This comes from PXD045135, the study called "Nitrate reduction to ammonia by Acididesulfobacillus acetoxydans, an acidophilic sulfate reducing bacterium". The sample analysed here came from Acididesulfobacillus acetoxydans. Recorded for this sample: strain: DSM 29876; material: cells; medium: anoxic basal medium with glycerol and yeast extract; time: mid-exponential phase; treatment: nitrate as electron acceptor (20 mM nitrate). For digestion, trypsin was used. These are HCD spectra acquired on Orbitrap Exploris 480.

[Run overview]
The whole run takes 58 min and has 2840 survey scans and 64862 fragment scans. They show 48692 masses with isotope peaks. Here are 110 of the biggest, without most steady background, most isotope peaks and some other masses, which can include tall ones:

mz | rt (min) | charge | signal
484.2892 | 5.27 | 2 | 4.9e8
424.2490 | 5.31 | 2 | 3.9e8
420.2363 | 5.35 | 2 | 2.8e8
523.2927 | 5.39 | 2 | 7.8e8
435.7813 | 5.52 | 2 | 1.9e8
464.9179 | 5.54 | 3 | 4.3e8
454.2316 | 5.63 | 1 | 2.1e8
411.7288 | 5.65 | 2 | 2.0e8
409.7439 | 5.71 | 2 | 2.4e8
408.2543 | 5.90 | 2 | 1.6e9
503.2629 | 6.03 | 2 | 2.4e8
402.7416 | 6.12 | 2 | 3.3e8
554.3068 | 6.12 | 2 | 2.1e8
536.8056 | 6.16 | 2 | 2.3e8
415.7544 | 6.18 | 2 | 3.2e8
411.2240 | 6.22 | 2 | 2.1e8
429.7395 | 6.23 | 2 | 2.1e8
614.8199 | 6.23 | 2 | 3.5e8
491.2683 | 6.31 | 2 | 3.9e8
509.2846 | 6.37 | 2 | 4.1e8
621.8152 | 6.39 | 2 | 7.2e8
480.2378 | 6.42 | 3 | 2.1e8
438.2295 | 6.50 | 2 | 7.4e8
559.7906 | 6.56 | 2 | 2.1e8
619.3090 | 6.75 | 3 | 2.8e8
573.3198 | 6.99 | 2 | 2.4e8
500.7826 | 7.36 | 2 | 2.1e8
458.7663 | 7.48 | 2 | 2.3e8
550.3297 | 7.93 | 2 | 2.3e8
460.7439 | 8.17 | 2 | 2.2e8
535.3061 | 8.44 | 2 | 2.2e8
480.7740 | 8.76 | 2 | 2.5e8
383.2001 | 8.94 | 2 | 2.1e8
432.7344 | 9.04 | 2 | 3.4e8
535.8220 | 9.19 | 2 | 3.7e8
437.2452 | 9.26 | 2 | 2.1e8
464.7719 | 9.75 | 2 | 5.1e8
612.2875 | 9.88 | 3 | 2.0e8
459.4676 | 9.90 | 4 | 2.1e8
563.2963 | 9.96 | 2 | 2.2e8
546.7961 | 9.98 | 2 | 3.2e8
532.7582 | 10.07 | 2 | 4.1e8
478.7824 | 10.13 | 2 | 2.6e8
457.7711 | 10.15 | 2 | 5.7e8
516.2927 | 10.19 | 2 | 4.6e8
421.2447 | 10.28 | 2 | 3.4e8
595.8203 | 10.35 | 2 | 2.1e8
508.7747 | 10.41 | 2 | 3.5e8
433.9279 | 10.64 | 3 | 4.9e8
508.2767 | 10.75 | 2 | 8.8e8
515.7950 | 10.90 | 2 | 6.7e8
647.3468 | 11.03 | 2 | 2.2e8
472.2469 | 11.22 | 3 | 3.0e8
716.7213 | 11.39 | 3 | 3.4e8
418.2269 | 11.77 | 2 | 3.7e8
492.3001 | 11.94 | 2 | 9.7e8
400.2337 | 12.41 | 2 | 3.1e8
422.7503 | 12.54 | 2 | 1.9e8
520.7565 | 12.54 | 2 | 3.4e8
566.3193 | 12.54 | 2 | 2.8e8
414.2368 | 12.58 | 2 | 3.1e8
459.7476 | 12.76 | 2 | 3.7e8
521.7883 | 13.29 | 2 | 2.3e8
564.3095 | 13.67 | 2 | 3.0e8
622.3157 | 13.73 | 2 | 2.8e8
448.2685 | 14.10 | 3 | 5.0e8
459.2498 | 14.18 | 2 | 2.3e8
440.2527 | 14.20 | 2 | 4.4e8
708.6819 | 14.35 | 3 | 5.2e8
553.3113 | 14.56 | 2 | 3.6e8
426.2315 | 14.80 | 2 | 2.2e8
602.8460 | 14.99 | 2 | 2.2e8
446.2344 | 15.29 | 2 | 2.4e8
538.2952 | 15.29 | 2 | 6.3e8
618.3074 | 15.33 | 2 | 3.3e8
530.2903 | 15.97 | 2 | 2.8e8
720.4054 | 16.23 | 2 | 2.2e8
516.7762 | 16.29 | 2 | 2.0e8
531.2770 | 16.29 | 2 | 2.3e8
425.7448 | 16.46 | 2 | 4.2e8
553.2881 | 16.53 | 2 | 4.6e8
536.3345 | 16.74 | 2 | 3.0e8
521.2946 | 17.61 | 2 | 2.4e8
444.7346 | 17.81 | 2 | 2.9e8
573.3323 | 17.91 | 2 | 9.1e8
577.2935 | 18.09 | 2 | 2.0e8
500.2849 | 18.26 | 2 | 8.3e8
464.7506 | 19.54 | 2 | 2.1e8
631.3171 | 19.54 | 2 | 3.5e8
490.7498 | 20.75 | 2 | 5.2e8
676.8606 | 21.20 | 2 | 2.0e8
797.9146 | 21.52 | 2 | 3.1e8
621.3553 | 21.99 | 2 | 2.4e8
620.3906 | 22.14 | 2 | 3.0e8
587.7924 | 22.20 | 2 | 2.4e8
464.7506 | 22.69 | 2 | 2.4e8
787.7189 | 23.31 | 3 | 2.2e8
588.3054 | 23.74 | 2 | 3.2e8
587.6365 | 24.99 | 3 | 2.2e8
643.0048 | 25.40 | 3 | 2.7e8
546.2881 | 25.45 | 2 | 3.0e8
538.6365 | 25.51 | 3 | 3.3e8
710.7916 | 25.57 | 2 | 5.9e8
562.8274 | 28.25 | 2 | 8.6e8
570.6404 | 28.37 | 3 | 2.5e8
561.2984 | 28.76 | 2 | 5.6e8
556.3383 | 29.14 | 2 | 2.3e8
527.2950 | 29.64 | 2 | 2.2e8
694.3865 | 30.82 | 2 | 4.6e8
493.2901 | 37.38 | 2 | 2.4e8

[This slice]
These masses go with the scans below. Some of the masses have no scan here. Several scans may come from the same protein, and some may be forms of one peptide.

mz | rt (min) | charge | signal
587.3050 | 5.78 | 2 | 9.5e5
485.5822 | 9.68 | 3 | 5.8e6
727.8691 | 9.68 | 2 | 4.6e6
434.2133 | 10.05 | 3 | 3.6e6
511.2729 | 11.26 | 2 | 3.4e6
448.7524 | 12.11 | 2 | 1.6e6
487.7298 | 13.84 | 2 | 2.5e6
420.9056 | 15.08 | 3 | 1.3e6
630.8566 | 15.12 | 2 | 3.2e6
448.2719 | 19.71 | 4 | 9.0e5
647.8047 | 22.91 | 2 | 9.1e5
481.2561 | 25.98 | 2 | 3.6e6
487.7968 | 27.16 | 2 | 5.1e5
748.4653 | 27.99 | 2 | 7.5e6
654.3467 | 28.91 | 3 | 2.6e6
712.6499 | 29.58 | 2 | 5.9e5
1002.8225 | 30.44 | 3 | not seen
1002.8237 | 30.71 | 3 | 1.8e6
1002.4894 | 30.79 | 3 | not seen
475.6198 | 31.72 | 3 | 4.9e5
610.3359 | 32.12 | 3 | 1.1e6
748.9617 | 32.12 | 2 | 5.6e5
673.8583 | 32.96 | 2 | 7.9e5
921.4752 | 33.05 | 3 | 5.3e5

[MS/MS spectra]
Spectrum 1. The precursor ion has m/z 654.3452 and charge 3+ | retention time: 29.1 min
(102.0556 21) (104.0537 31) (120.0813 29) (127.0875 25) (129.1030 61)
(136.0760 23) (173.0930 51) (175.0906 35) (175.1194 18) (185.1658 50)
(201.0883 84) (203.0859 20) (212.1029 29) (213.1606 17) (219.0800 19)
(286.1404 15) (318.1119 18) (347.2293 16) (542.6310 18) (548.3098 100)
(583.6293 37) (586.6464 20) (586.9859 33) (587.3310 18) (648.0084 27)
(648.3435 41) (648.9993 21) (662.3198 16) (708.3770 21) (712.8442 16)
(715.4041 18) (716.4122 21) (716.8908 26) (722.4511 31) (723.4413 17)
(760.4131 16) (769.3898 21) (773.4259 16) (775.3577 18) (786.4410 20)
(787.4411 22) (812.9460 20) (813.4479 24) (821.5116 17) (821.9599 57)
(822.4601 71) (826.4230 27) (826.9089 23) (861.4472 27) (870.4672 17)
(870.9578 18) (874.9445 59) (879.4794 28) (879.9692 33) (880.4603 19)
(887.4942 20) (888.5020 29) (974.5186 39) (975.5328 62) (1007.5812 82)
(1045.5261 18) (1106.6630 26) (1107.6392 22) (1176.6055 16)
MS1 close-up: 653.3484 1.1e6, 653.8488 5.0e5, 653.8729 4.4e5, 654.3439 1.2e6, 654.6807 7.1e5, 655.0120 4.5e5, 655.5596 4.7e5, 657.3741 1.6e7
Sequences that fit: {"VIPNLTFMAAKDENELR": "99%"}
Identified fragments: 102.06 is immonium E, 104.05 is immonium M, 120.08 is immonium F, 175.12 is y1, 185.17 is a2, 213.16 is b2, 583.63 is y15+++, 648.34 is precursor-H2O+++, 662.32 is y11++, 712.84 is y12++, 769.39 is y13++, 775.36 is y6, 826.42 is y14++, 874.94 is y15++, 1045.53 is y9
Likely interfering peptide: AEVGEVYLVVTK [z=2] - 201.09 is b2, 347.23 is y3, 722.45 is y6, 821.51 is y7, 1007.58 is y9

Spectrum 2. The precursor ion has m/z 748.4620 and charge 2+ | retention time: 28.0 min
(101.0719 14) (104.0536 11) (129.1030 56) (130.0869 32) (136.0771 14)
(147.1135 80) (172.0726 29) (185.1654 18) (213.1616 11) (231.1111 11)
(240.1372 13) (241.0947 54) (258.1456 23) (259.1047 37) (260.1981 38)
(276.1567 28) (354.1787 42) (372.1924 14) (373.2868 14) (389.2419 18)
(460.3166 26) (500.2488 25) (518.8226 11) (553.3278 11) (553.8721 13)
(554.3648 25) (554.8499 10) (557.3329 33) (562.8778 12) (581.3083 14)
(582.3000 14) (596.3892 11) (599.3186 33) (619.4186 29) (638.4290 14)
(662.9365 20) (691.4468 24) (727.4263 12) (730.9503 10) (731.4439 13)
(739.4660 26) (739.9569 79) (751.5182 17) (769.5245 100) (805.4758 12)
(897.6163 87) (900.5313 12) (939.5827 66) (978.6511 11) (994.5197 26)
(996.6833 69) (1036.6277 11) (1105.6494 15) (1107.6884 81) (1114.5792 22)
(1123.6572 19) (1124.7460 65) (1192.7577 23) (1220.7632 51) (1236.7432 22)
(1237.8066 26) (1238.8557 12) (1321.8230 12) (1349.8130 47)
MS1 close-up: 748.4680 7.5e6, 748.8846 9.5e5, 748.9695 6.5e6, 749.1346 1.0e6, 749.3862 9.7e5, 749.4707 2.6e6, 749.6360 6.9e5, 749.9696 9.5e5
Sequences that fit: {"NGSIQVKPLVSLLK": "90%"}
Identified fragments: 101.07 is immonium Q, 129.10 is y1-H2O, 130.09 is y1-NH3, 147.11 is y1, 172.07 is b2, 231.11 is a3, 240.14 is GSI-H2O internal, 241.09 is b3-H2O, 258.15 is GSI internal, 259.10 is b3, 260.20 is y2, 354.18 is b4-H2O, 372.19 is b4, 373.29 is y3, 460.32 is y4, 500.25 is b5, 553.33 is b11-H2O++, 553.87 is y10-H2O++, 554.36 is y10-NH3++, 562.88 is y10++, 581.31 is b6-H2O, 582.30 is b6-NH3, 599.32 is b6, 619.42 is y11++, 662.94 is y12++, 691.45 is y13++, 739.47 is precursor-H2O++, 739.96 is precursor-NH3++, 751.52 is y7-H2O, 769.52 is y7, 897.62 is y8, 996.68 is y9, 1036.63 is b10, 1105.65 is b11-H2O, 1123.66 is b11, 1124.75 is y10, 1236.74 is b12, 1321.82 is a13, 1349.81 is b13
Likely interfering peptide: IVNIRPVFPALEK [z=2] - 213.16 is b2, 276.16 is y2, 389.24 is y3, 557.33 is y5, 596.39 is b5, 939.58 is b8, 1220.76 is b11

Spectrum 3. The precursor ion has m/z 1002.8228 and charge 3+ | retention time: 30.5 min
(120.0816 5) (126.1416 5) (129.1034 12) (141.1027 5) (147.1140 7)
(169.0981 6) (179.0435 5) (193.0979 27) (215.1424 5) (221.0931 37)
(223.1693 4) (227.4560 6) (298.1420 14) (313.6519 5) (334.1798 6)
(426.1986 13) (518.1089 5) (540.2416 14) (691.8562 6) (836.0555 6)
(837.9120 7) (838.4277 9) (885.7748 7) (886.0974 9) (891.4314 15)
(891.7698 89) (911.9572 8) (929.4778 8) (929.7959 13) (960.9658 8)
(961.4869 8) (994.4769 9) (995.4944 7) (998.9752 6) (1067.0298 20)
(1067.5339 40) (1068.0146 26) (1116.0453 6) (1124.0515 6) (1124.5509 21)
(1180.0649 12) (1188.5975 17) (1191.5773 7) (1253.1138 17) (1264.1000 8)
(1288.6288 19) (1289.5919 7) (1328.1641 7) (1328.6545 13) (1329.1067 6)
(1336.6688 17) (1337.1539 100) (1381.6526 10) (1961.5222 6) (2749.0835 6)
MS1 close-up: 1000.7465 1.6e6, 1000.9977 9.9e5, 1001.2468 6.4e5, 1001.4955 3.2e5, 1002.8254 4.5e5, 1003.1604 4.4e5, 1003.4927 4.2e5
Sequences that fit: no reliable match

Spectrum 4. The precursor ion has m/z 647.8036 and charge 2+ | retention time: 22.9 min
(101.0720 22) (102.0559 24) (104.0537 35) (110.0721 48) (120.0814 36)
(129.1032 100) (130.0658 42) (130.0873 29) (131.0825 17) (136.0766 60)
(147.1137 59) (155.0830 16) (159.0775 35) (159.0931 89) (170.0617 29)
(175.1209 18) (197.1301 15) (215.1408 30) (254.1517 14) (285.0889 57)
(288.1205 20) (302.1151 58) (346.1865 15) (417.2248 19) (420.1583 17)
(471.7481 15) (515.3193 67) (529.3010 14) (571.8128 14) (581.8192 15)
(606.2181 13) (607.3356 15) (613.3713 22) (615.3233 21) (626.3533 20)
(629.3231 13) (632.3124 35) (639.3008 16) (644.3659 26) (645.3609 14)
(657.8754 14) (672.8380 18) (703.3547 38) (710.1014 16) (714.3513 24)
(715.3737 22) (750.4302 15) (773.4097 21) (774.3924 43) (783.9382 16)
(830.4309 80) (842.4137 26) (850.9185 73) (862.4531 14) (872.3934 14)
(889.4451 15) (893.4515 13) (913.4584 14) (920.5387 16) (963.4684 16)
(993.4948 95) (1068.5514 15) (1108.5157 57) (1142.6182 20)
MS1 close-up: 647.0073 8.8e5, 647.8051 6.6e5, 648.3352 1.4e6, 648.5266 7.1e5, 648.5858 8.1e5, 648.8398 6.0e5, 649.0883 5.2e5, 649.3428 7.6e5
Sequences that fit: {"WDYGEEPSALK": "99%"}
Identified fragments: 102.06 is immonium E, 129.10 is y1-H2O, 130.09 is y1-NH3, 136.08 is immonium Y, 147.11 is y1, 159.09 is immonium W, 302.12 is b2, 515.32 is y5, 626.35 is y6-H2O, 644.37 is y6, 773.41 is y7, 830.43 is y8, 993.49 is y9, 1108.52 is y10
Likely interfering peptide: AWRAEEEKTGVSLQDIAASQAGNR [z=4] - 175.12 is y1, 346.19 is y3, 417.22 is y4, 632.31 is y6, 703.35 is y7, 774.39 is y8, 872.39 is b7

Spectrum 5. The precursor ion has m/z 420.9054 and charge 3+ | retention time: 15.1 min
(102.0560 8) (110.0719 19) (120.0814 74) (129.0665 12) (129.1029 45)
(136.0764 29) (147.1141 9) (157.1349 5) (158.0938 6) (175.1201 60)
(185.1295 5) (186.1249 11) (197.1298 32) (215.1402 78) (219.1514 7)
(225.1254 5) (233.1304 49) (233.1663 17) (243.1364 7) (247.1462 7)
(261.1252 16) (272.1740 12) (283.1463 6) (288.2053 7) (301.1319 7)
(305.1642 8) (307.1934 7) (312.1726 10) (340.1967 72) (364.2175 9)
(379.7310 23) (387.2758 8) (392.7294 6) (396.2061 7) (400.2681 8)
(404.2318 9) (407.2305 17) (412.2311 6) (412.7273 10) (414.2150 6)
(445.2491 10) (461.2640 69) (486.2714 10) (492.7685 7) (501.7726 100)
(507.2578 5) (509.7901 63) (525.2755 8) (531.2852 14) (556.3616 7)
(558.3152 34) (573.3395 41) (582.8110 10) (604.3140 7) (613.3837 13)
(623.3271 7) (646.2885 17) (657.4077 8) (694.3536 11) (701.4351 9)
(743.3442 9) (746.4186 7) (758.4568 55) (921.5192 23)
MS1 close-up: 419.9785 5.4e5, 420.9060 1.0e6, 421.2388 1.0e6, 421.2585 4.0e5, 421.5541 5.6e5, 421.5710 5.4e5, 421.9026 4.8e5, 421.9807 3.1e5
Sequences that fit: {"EIPYGKGEVLR": "99%"}
Identified fragments: 102.06 is a1, 136.08 is immonium Y, 158.09 is y1-NH3, 175.12 is y1, 215.14 is a2, 225.13 is b2-H2O, 243.14 is b2, 288.21 is y2, 340.20 is y9+++, 379.73 is y7++, 387.28 is y3, 461.26 is y8++, 509.79 is y9++, 573.34 is y5, 701.44 is y6, 758.46 is y7, 921.52 is y8

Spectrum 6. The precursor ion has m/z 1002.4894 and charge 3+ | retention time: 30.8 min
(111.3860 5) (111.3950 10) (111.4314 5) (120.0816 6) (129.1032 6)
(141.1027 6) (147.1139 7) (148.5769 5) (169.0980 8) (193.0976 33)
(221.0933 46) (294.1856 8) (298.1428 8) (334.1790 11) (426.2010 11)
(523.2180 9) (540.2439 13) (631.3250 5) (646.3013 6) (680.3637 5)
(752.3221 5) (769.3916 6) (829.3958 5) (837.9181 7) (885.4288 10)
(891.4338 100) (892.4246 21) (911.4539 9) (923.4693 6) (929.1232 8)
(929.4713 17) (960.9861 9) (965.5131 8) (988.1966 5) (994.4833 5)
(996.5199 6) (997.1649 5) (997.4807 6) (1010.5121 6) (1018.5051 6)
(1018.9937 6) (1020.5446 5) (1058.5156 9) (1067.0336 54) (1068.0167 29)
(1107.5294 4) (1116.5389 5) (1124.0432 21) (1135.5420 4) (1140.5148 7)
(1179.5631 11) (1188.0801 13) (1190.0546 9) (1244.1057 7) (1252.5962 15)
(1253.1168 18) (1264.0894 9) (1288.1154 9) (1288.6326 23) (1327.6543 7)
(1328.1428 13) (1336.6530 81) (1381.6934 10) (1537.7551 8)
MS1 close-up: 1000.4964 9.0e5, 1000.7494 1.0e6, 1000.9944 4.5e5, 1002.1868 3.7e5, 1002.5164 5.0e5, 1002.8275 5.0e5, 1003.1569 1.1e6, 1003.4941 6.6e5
Sequences that fit: {"GYLPAEQNPDVFHGVGPFDRETGEVFK": "99%"}
Identified fragments: 120.08 is immonium F, 129.10 is y1-H2O, 141.10 is PA-CO internal, 147.11 is y1, 169.10 is PA internal, 193.10 is a2, 221.09 is b2, 294.19 is y2, 298.14 is PAE internal, 334.18 is b3, 426.20 is PAEQ internal, 540.24 is PAEQN internal, 680.36 is y6, 769.39 is y14++, 829.40 is y15-NH3++, 837.92 is y15++, 891.43 is y24+++, 911.45 is y16++, 929.12 is y25+++, 960.99 is y17++, 965.51 is y8, 1018.51 is y18++, 1058.52 is y19-NH3++, 1067.03 is y19++, 1124.04 is y20++, 1179.56 is y21-NH3++, 1188.08 is y21++, 1244.11 is y22-NH3++, 1252.60 is y22++, 1288.12 is y23++, 1327.65 is y24-H2O++, 1328.14 is y24-NH3++, 1336.65 is y24++, 1381.69 is y12, 1537.76 is y14

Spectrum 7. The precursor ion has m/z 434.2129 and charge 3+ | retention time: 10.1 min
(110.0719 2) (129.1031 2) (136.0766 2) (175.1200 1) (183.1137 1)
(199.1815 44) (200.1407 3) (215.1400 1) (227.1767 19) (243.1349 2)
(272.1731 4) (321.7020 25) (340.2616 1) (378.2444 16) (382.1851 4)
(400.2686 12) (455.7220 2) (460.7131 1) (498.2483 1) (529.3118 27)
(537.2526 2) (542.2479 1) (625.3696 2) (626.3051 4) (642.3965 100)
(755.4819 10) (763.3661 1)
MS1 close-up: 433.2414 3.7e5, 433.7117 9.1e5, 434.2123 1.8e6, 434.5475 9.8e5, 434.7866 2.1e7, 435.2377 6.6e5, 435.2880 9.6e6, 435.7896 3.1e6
Sequences that fit: {"NLYFHGAHEGR": "90%"}
Identified fragments: 110.07 is immonium H, 136.08 is immonium Y, 175.12 is y1, 200.14 is a2, 382.19 is y7++, 455.72 is y8++, 498.25 is y4, 537.25 is y9++, 626.31 is y6, 763.37 is y7
Likely interfering peptide: LILEKPR [z=2] - 227.18 is b2, 272.17 is y2, 340.26 is b3, 400.27 is y3, 529.31 is y4, 642.40 is y5, 755.48 is y6

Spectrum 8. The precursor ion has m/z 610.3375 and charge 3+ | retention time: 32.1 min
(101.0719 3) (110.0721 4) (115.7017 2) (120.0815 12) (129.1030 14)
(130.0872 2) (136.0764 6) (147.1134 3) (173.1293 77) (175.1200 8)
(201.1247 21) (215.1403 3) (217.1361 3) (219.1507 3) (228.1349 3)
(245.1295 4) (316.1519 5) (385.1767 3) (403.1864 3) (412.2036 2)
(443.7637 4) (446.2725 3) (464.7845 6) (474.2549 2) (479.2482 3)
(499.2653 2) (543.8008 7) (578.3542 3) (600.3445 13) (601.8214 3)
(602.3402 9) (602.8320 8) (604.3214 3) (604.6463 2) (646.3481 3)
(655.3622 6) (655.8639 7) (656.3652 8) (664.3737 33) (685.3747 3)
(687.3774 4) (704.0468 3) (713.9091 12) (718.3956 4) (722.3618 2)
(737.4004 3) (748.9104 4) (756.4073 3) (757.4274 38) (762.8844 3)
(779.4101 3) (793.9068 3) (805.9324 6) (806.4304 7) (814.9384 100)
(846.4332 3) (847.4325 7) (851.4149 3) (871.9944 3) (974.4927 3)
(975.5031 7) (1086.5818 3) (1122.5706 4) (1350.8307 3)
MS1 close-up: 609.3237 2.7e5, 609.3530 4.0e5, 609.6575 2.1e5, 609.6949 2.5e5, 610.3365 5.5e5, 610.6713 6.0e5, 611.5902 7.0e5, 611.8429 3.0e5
Sequences that fit: {"SLDSVQLAELAEEIRR": "99%"}
Identified fragments: 101.07 is immonium Q, 173.13 is a2, 175.12 is y1, 201.12 is b2, 228.13 is VQ internal, 316.15 is b3, 385.18 is b4-H2O, 403.19 is b4, 443.76 is y7++, 543.80 is y9++, 600.34 is y10++, 655.36 is y11-H2O++, 655.86 is y11-NH3++, 656.37 is y11-NH3++ M+1, 664.37 is y11++, 713.91 is y12++, 748.91 is y13-NH3++, 756.41 is y6-NH3, 757.43 is y13++, 805.93 is y14-H2O++, 806.43 is y14-NH3++, 814.94 is y14++

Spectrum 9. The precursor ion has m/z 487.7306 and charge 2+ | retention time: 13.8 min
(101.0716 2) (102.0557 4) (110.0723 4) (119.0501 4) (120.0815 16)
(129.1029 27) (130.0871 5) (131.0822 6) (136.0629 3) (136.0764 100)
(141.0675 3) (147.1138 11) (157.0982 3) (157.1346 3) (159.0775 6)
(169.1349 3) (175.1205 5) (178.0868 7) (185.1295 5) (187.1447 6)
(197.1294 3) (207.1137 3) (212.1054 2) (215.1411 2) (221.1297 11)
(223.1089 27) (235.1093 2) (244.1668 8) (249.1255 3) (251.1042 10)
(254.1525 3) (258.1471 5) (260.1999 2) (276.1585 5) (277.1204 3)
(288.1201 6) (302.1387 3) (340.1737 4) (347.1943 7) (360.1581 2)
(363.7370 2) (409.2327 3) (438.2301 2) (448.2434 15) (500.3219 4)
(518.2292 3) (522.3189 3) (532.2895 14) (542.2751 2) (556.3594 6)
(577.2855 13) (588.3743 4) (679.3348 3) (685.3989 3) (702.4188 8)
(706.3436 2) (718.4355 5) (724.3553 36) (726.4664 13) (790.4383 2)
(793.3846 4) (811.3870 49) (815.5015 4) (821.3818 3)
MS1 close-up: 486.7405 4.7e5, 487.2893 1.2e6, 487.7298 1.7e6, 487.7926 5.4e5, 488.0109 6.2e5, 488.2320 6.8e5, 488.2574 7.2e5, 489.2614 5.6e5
Sequences that fit: {"YSFETAEK": "99%"}
Identified fragments: 102.06 is immonium E, 120.08 is immonium F, 129.10 is y1-H2O, 130.09 is y1-NH3, 136.08 is immonium Y, 147.11 is y1, 207.11 is SF-CO internal, 223.11 is a2, 235.11 is SF internal, 249.13 is FE-CO internal, 251.10 is b2, 258.15 is y2-H2O, 276.16 is y2, 277.12 is FE internal, 302.14 is ETA internal, 347.19 is y3, 448.24 is y4, 577.29 is y5, 706.34 is y6-H2O, 724.36 is y6, 793.38 is y7-H2O, 811.39 is y7

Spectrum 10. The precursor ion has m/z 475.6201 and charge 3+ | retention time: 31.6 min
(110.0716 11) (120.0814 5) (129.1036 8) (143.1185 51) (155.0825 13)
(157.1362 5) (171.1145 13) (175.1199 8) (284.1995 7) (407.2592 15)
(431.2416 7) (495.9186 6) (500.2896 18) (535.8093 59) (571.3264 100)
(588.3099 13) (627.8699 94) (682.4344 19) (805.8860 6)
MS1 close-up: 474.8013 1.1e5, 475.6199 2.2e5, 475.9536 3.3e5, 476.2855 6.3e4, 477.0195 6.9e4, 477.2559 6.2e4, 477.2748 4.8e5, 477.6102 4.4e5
Sequences that fit: {"GILAAADRLLGQAR": "99%"}
Identified fragments: 143.12 is a2, 171.11 is b2, 175.12 is y1, 284.20 is b3, 407.26 is y7++, 431.24 is y4, 500.29 is y9++, 535.81 is y10++, 571.33 is y11++, 627.87 is y12++

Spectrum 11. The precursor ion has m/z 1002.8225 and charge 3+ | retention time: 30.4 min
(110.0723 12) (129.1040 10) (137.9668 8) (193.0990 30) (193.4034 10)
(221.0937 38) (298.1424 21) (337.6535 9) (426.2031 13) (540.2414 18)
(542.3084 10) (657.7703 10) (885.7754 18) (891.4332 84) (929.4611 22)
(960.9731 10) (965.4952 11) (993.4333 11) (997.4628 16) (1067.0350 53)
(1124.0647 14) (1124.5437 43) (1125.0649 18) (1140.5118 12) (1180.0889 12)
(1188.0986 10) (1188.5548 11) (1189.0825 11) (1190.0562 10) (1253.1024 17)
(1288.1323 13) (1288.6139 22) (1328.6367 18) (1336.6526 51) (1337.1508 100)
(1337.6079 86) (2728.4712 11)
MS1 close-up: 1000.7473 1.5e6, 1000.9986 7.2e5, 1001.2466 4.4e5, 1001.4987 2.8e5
Compared with scan 6, this peptide measures about 1.00 Da heavier. The peaks in common include that scan's b2, y8, y17++ and y19++. Shifted by that mass, divided by the ion's charge: that scan's y20++ to 1124.54, y21++ to 1188.55, y22++ to 1253.10, y23++ to 1288.61, y24++ to 1337.15.
Sequences that fit: {"GYLPAEQN[Deamidated]PDVFHGVGPFDRETGEVFK": "75%", "GYLPAEQ[Deamidated]NPDVFHGVGPFDRETGEVFK": "10%"}
Localization is not certain.
Identified fragments (first sequence): 110.07 is immonium H, 129.10 is y1-H2O, 193.10 is a2, 221.09 is b2, 298.14 is PAE internal, 426.20 is PAEQ internal, 929.46 is y25+++, 960.97 is y17++, 965.50 is y8, 1067.04 is y19++, 1124.54 is y20++, 1188.55 is y21++, 1253.10 is y22++, 1288.61 is y23++, 1328.64 is y24-NH3++, 1337.15 is y24++

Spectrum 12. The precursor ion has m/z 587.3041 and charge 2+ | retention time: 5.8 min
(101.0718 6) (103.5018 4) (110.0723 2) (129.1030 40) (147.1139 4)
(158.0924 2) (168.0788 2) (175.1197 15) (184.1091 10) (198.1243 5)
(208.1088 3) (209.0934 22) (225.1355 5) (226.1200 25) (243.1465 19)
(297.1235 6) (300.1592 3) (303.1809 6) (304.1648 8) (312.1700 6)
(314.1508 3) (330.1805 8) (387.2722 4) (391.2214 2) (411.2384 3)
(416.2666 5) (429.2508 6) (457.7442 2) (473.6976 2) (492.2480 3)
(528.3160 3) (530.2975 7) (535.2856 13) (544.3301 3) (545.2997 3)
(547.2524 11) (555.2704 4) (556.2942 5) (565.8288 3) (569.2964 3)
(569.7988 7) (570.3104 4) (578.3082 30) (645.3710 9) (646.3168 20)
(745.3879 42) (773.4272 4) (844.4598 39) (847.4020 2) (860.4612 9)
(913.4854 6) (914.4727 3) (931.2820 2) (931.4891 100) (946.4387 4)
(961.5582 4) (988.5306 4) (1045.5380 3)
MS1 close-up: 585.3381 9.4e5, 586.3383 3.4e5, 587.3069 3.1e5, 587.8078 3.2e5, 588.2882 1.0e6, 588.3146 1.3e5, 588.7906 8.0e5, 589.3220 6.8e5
Sequences that fit: {"QGQSQTQLQR": "99%"}
Identified fragments: 101.07 is a1, 158.09 is a2, 168.08 is b2-H2O, 175.12 is y1, 297.12 is b3-NH3, 303.18 is y2, 314.15 is b3, 416.27 is y3, 544.33 is y4, 578.31 is precursor-H2O++, 645.37 is y5, 773.43 is y6, 860.46 is y7, 988.53 is y8, 1045.54 is y9
Likely interfering peptide: NKSVVVNEER [z=2] - 243.15 is b2, 304.16 is y2, 330.18 is b3, 429.25 is b4, 528.32 is b5, 547.25 is y4, 646.32 is y5, 745.39 is y6, 844.46 is y7, 931.49 is y8

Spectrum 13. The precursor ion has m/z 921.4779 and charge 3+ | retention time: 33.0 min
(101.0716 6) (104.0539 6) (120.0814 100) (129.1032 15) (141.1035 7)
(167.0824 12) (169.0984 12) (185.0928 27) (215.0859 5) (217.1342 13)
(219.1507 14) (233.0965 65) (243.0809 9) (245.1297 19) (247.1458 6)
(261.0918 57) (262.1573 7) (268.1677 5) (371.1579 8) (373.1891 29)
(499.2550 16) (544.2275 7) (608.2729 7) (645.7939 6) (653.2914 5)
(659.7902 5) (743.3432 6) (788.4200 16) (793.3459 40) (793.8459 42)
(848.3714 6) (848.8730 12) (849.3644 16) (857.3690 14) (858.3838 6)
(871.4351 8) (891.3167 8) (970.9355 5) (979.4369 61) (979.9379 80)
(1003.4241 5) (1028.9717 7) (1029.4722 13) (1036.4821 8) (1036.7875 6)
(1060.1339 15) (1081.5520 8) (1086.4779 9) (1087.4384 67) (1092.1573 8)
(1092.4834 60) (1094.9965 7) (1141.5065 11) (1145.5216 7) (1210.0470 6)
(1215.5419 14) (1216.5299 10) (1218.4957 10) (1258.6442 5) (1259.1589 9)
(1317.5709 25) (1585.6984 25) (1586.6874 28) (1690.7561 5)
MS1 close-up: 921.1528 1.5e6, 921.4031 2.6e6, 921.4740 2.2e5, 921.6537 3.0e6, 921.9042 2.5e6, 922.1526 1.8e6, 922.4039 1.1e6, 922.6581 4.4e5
Sequences that fit: {"VFSGPLSTNLYNGKYYGLPLDTNTK": "60%"}
Identified fragments: 120.08 is immonium F, 129.10 is y1-H2O, 219.15 is a2, 247.15 is b2, 373.19 is b4-H2O, 788.42 is y7, 1081.55 is y19++, 1258.64 is y23++

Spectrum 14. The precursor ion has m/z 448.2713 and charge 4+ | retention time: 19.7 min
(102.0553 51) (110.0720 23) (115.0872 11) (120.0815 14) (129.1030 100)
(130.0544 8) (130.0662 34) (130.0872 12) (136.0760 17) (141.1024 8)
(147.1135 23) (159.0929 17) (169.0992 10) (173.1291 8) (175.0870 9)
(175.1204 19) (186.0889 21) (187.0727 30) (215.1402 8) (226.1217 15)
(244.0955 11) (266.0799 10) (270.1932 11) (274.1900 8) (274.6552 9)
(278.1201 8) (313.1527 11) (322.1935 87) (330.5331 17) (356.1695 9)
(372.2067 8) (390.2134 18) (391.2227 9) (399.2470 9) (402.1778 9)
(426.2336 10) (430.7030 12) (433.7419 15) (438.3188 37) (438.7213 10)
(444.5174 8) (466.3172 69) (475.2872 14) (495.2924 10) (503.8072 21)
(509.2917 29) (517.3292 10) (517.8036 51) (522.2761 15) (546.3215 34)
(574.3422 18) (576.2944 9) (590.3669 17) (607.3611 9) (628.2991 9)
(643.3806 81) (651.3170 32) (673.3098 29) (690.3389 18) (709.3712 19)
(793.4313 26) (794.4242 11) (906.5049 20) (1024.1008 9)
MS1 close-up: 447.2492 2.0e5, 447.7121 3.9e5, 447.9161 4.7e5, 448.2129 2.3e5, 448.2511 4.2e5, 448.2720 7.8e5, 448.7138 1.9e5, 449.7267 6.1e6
Sequences that fit: {"KIEAVKDLHLPAGSLAK": "90%"}
Identified fragments: 102.06 is immonium E, 110.07 is immonium H, 129.10 is y1-H2O, 130.09 is y1-NH3, 147.11 is y1, 313.15 is PAGS internal, 322.19 is y7++, 426.23 is PAGSL internal, 475.29 is y5, 495.29 is y10-NH3++, 503.81 is y10++, 509.29 is b9-NH3++, 517.80 is b9++, 546.32 is y6, 574.34 is b10++, 643.38 is y7

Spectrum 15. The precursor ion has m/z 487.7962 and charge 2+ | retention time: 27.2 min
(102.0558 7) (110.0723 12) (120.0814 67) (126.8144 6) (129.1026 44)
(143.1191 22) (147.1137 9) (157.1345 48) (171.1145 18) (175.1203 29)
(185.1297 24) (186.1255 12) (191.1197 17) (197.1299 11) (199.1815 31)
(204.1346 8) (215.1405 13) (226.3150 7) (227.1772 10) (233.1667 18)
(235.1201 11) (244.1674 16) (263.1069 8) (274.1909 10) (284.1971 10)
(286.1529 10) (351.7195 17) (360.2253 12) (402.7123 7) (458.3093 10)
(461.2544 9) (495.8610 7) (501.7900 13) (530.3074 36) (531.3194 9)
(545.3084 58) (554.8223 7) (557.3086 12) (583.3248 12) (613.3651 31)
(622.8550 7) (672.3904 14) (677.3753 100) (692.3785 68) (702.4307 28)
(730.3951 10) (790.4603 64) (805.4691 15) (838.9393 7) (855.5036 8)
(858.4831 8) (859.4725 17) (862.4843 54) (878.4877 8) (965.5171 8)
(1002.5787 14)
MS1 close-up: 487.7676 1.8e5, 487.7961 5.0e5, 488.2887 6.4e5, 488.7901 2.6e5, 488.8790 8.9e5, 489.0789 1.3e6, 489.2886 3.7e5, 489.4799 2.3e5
Sequences that fit: {"ALIFNIQR": "75%"}
Identified fragments: 120.08 is immonium F, 157.13 is a2, 175.12 is y1, 185.13 is b2, 286.15 is y2-NH3, 530.31 is y4, 677.38 is y5, 790.46 is y6

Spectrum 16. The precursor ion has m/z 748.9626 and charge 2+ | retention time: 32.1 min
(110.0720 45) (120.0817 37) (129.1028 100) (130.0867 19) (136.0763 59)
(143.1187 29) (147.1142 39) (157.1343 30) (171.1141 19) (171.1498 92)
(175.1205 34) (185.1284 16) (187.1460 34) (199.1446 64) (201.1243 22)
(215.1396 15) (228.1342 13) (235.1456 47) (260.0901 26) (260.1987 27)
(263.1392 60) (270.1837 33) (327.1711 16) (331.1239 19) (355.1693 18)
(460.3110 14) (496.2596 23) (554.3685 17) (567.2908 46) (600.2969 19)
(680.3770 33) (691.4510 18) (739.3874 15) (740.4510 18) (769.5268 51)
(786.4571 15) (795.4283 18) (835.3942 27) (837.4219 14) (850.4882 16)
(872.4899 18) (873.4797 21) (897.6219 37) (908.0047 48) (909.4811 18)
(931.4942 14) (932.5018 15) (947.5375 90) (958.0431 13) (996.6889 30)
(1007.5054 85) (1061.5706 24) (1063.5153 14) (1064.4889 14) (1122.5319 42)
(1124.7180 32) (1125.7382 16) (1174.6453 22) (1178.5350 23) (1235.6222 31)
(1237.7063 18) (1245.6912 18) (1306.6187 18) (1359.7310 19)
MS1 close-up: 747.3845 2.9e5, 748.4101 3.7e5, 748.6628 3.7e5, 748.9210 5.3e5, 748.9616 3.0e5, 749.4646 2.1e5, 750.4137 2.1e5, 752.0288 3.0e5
Against scan 2, this peptide measures about 1.00 Da heavier. Recurring here: that scan's y1, y2, y4, y7, y8, y9 and y13++.
Sequences that fit: {"N[Deamidated]GSIQVKPLVSLLK": "98%"}
Identified fragments: 129.10 is y1-H2O, 130.09 is y1-NH3, 147.11 is y1, 260.09 is b3, 260.20 is y2, 355.17 is b4-H2O, 460.31 is y4, 554.37 is y10-NH3++, 600.30 is b6, 691.45 is y13++, 740.45 is precursor-NH3++, 769.53 is y7, 897.62 is y8, 996.69 is y9, 1237.71 is b12

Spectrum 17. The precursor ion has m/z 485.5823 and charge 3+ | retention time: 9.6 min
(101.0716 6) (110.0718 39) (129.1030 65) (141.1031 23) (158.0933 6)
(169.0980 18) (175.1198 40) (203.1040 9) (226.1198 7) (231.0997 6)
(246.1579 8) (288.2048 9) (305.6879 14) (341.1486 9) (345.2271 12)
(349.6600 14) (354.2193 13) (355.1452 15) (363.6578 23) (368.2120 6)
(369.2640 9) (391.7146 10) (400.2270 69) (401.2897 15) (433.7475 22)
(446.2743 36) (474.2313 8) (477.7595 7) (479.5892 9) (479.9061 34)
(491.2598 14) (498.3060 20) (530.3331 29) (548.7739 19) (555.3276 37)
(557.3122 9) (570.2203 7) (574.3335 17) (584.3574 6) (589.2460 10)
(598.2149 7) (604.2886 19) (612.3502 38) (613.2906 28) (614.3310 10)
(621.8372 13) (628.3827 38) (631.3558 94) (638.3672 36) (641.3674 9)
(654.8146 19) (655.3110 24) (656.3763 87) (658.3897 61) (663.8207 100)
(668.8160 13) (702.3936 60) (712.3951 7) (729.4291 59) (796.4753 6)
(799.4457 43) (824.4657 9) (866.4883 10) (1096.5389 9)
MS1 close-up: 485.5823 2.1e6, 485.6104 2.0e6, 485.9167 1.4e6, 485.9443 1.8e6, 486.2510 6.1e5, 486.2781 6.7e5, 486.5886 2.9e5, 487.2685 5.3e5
Sequences that fit: {"KTEDDHAQELLR": "99%"}
Identified fragments: 101.07 is immonium Q, 110.07 is immonium H, 158.09 is y1-NH3, 175.12 is y1, 203.10 is TE-CO internal, 231.10 is TE internal, 288.20 is y2, 355.15 is b6-NH3++, 363.66 is b6++, 401.29 is y3, 433.75 is y7++, 479.91 is precursor-NH3+++, 491.26 is y8++, 530.33 is y4, 548.77 is y9++, 589.25 is b5, 604.29 is y10-H2O++, 613.29 is y10++, 641.37 is y5-NH3, 654.81 is y11-H2O++, 655.31 is y11-NH3++, 658.39 is y5, 663.82 is y11++, 712.40 is y6-NH3, 729.43 is y6, 866.49 is y7, 1096.54 is y9
Likely interfering peptide: RVLEGTPAGQTVAR [z=3] - 246.16 is y2, 345.23 is y3, 369.26 is b3, 446.27 is y4, 498.31 is b4, 555.33 is b5, 574.33 is y5, 631.36 is y6, 656.38 is b6, 702.39 is y7, 799.45 is y8, 824.47 is b8

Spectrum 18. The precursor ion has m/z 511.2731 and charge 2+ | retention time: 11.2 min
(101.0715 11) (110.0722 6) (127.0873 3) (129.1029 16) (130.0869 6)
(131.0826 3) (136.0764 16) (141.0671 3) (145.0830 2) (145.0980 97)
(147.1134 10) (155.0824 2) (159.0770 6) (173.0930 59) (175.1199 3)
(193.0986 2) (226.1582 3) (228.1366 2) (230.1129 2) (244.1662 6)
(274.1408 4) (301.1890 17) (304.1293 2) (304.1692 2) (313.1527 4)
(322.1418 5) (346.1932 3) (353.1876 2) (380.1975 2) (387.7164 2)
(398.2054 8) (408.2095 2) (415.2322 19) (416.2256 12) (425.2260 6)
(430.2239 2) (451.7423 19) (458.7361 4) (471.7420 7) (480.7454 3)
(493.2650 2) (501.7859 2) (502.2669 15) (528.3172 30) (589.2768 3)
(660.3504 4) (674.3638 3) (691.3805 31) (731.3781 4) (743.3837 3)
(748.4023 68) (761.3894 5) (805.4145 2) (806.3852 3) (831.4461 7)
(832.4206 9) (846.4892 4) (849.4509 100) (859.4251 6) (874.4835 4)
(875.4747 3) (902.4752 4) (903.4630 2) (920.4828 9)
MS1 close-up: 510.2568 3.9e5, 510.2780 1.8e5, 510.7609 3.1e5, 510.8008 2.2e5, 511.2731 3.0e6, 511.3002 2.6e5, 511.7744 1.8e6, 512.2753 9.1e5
Sequences that fit: {"TATGYLNGPK": "99%"}
Identified fragments: 129.10 is y1-H2O, 130.09 is y1-NH3, 131.08 is TG-CO internal, 136.08 is immonium Y, 141.07 is TG-H2O internal, 145.10 is a2, 147.11 is y1, 155.08 is b2-H2O, 159.08 is TG internal, 173.09 is b2, 226.16 is y2-H2O, 228.14 is LN internal, 230.11 is ATG internal, 244.17 is y2, 274.14 is b3, 301.19 is y3, 304.13 is TGY-H2O internal, 313.15 is b4-H2O, 322.14 is TGY internal, 346.19 is y6++, 398.21 is y4-NH3, 415.23 is y4, 416.23 is y8-H2O++, 425.23 is y8++, 451.74 is y9-H2O++, 502.27 is precursor-H2O++, 528.32 is y5, 691.38 is y6, 731.38 is y7-NH3, 748.40 is y7, 831.45 is y8-H2O, 832.42 is y8-NH3, 849.45 is y8, 902.48 is y9-H2O, 903.46 is y9-NH3, 920.48 is y9

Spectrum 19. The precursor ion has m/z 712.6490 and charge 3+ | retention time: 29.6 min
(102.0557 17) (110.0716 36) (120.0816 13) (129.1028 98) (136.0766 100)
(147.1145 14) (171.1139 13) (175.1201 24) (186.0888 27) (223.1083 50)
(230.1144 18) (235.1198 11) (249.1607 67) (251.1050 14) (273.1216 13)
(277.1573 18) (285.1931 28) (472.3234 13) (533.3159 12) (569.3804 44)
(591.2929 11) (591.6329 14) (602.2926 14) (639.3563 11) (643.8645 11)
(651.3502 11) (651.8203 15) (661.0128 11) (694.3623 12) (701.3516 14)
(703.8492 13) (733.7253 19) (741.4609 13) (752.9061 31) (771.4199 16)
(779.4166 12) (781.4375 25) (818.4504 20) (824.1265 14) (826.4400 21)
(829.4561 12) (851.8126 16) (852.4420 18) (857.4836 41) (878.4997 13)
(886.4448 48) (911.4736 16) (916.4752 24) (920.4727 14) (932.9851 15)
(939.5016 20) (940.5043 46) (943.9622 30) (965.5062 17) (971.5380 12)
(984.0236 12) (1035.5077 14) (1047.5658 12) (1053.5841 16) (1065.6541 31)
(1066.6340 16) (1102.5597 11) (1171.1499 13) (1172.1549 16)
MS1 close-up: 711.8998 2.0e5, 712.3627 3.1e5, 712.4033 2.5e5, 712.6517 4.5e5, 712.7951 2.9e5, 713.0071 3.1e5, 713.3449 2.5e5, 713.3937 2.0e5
Sequences that fit: no confident match

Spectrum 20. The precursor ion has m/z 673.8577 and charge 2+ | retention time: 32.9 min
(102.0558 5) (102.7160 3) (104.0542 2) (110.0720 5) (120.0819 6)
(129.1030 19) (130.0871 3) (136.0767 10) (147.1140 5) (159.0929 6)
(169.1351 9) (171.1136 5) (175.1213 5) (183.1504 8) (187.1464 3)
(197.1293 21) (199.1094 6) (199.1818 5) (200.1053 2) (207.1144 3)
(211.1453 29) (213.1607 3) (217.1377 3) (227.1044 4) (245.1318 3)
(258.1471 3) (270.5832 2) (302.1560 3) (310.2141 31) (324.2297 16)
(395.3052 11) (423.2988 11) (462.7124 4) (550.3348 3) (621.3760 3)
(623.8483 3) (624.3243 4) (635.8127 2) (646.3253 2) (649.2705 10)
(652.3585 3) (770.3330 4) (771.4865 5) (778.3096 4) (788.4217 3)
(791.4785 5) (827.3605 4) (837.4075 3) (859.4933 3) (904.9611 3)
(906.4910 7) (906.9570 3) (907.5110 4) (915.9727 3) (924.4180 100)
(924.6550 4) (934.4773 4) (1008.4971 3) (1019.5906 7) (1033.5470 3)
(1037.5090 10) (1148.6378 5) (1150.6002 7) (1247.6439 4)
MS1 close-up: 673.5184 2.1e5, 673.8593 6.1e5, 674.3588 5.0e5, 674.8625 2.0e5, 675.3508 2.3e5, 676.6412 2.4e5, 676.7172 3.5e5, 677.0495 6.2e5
Sequences that fit: {"VPLIPGFTMDEK": "99%"}
Identified fragments: 102.06 is immonium E, 104.05 is immonium M, 120.08 is immonium F, 129.10 is y1-H2O, 130.09 is y1-NH3, 147.11 is y1, 169.14 is a2, 183.15 is PL-CO internal, 197.13 is b2, 211.15 is PL internal, 258.15 is y2-H2O, 310.21 is b3, 324.23 is PLI internal, 395.31 is a4, 423.30 is b4, 462.71 is y8++, 624.32 is y11++, 649.27 is PGFTMD internal, 827.36 is y7, 924.42 is y8, 1037.51 is y9, 1150.60 is y10, 1247.64 is y11
Likely interfering peptide: TPELDGLALVYR [z=2] - 175.12 is y1, 199.11 is b2, 550.33 is y4, 621.38 is y5, 791.48 is y7, 1019.59 is y9, 1148.64 is y10

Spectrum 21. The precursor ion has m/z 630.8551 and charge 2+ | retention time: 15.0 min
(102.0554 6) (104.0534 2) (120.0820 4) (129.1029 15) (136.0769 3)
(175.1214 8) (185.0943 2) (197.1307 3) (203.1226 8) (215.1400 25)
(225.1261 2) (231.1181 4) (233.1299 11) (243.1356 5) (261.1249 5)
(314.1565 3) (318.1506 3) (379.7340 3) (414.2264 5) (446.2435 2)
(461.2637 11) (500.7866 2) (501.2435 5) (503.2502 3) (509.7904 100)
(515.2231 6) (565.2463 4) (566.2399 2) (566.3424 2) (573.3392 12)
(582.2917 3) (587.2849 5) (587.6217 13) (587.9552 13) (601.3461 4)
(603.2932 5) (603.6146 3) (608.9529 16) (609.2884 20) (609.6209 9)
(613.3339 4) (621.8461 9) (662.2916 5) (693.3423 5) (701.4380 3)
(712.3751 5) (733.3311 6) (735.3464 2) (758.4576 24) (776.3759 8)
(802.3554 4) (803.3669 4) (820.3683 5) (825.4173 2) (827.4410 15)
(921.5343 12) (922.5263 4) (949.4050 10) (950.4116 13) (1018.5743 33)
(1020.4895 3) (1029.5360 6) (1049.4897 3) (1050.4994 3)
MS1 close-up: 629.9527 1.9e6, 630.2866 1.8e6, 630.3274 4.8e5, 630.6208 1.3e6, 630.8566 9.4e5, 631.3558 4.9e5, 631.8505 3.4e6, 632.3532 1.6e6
Same neutral mass as scan 5, in a different charge state and at about the same time. Recurring here: that scan's b2, y1, y5, y6, y7, y7++, y8++ and y9++.
Sequences that fit: {"EIPYGKGEVLR": "99%"}
Identified fragments: 102.06 is a1, 136.08 is immonium Y, 175.12 is y1, 215.14 is a2, 225.13 is b2-H2O, 233.13 is PY-CO internal, 243.14 is b2, 261.12 is PY internal, 379.73 is y7++, 446.24 is PYGK internal, 461.26 is y8++, 500.79 is y9-H2O++, 503.25 is b4, 509.79 is y9++, 573.34 is y5, 621.85 is precursor-H2O++, 701.44 is y6, 758.46 is y7, 1018.57 is y9
Likely interfering peptide: RQDDFASEVM[Oxidation]KEM[Oxidation]NR [z=3] - 515.22 is b4, 565.25 is y4, 662.29 is b5, 693.34 is y5, 733.33 is b6, 820.37 is b7, 949.41 is b8

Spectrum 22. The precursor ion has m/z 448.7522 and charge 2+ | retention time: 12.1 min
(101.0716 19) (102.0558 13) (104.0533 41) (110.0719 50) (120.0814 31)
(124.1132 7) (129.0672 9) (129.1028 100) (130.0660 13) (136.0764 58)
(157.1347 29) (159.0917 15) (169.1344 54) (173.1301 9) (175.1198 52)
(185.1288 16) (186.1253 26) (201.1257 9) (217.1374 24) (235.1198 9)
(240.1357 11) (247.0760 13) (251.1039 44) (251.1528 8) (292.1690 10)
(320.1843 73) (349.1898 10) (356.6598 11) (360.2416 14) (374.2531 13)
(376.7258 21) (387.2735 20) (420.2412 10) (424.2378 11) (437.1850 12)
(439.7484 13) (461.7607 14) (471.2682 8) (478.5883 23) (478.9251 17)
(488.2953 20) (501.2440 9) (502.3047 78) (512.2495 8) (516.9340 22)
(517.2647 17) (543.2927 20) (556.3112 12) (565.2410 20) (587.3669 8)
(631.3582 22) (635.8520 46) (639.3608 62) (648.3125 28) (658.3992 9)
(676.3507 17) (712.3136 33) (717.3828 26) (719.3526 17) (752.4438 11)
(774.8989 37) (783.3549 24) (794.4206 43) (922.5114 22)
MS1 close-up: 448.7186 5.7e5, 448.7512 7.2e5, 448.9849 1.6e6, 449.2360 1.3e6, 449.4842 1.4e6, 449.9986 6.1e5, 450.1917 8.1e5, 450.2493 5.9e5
Sequences that fit: {"GSLHDLVR": "99%"}
Identified fragments: 110.07 is immonium H, 175.12 is y1, 240.14 is b3-H2O, 320.18 is y5++, 376.73 is y6++, 387.27 is y3, 420.24 is y7++, 439.75 is precursor-H2O++, 502.30 is y4, 639.36 is y5, 752.44 is y6
Likely interfering peptide: LMDYGKYKYEQAKR [z=4] - 374.25 is y3, 631.36 is y5, 794.42 is y6, 922.51 is y7

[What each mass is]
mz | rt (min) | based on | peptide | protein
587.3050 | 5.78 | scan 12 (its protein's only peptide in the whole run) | QGQSQTQLQR | DUF2877 domain-containing protein (A0A8S0Y2L1) (rests on one peptide)
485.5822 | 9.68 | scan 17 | KTEDDHAQELLR | Pyridoxamine 5'-phosphate oxidase (A0A8S0WWX2)
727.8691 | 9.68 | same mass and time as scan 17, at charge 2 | KTEDDHAQELLR | Pyridoxamine 5'-phosphate oxidase (A0A8S0WWX2)
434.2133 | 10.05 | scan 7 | NLYFHGAHEGR | Pyridoxamine 5'-phosphate oxidase (A0A8S0WWX2)
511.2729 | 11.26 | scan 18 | TATGYLNGPK | Bacterial extracellular solute-binding protein (A0A8S0WR61)
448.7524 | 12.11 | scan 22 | GSLHDLVR | dxs
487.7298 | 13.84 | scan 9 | YSFETAEK | Formate dehydrogenase, nitrate-inducible, major subunit (A0A8S0VXR2)
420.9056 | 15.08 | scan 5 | EIPYGKGEVLR | dxs
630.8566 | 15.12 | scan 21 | EIPYGKGEVLR | dxs
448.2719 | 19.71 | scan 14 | KIEAVKDLHLPAGSLAK | DUF881 domain-containing protein (A0A8S0WVW5)
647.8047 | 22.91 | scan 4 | WDYGEEPSALK | Formate dehydrogenase, nitrate-inducible, major subunit (A0A8S0VXR2)
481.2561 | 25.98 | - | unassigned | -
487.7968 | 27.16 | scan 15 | ALIFNIQR (uncertain) | Pyruvate formate-lyase 2-activating enzyme (A0A8S0X3I0), if the peptide is right
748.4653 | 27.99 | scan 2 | NGSIQVKPLVSLLK | Formate dehydrogenase, nitrate-inducible, major subunit (A0A8S0VXR2)
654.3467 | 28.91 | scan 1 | VIPNLTFMAAKDENELR | dxs
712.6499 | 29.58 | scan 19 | unassigned | -
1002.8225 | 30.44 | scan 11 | GYLPAEQN[Deamidated]PDVFHGVGPFDRETGEVFK (site uncertain) | dxs
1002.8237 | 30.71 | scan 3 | unassigned | -
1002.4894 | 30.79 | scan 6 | GYLPAEQNPDVFHGVGPFDRETGEVFK | dxs
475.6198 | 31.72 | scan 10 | GILAAADRLLGQAR | dxs
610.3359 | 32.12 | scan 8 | SLDSVQLAELAEEIRR | dxs
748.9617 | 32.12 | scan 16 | N[Deamidated]GSIQVKPLVSLLK | Formate dehydrogenase, nitrate-inducible, major subunit (A0A8S0VXR2)
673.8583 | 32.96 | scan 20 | VPLIPGFTMDEK | Pyruvate formate-lyase 2-activating enzyme (A0A8S0X3I0)
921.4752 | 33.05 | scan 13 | VFSGPLSTNLYNGKYYGLPLDTNTK (uncertain) | Bacterial extracellular solute-binding protein (A0A8S0WR61), if the peptide is right

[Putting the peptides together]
- Scans 1, 5, 6, 8, 10, 11, 21 and 22: 6 peptides of 1-deoxy-D-xylulose-5-phosphate synthase (dxs, A0A8S0WGR8). These scans cover residues 15-30, 284-310, 438-454, 487-497, 611-624 and 628-635 of its 639 residues.
- Scans 2, 4, 9 and 16: 3 peptides of Formate dehydrogenase, nitrate-inducible, major subunit (DEACI_2866, A0A8S0VXR2). These scans cover residues 167-174, 277-290 and 458-468 of its 811 residues.
- Scans 7 and 17: 2 peptides of Pyridoxamine 5'-phosphate oxidase (DEACI_1155, A0A8S0WWX2). These scans cover residues 11-22 and 51-61 of its 154 residues.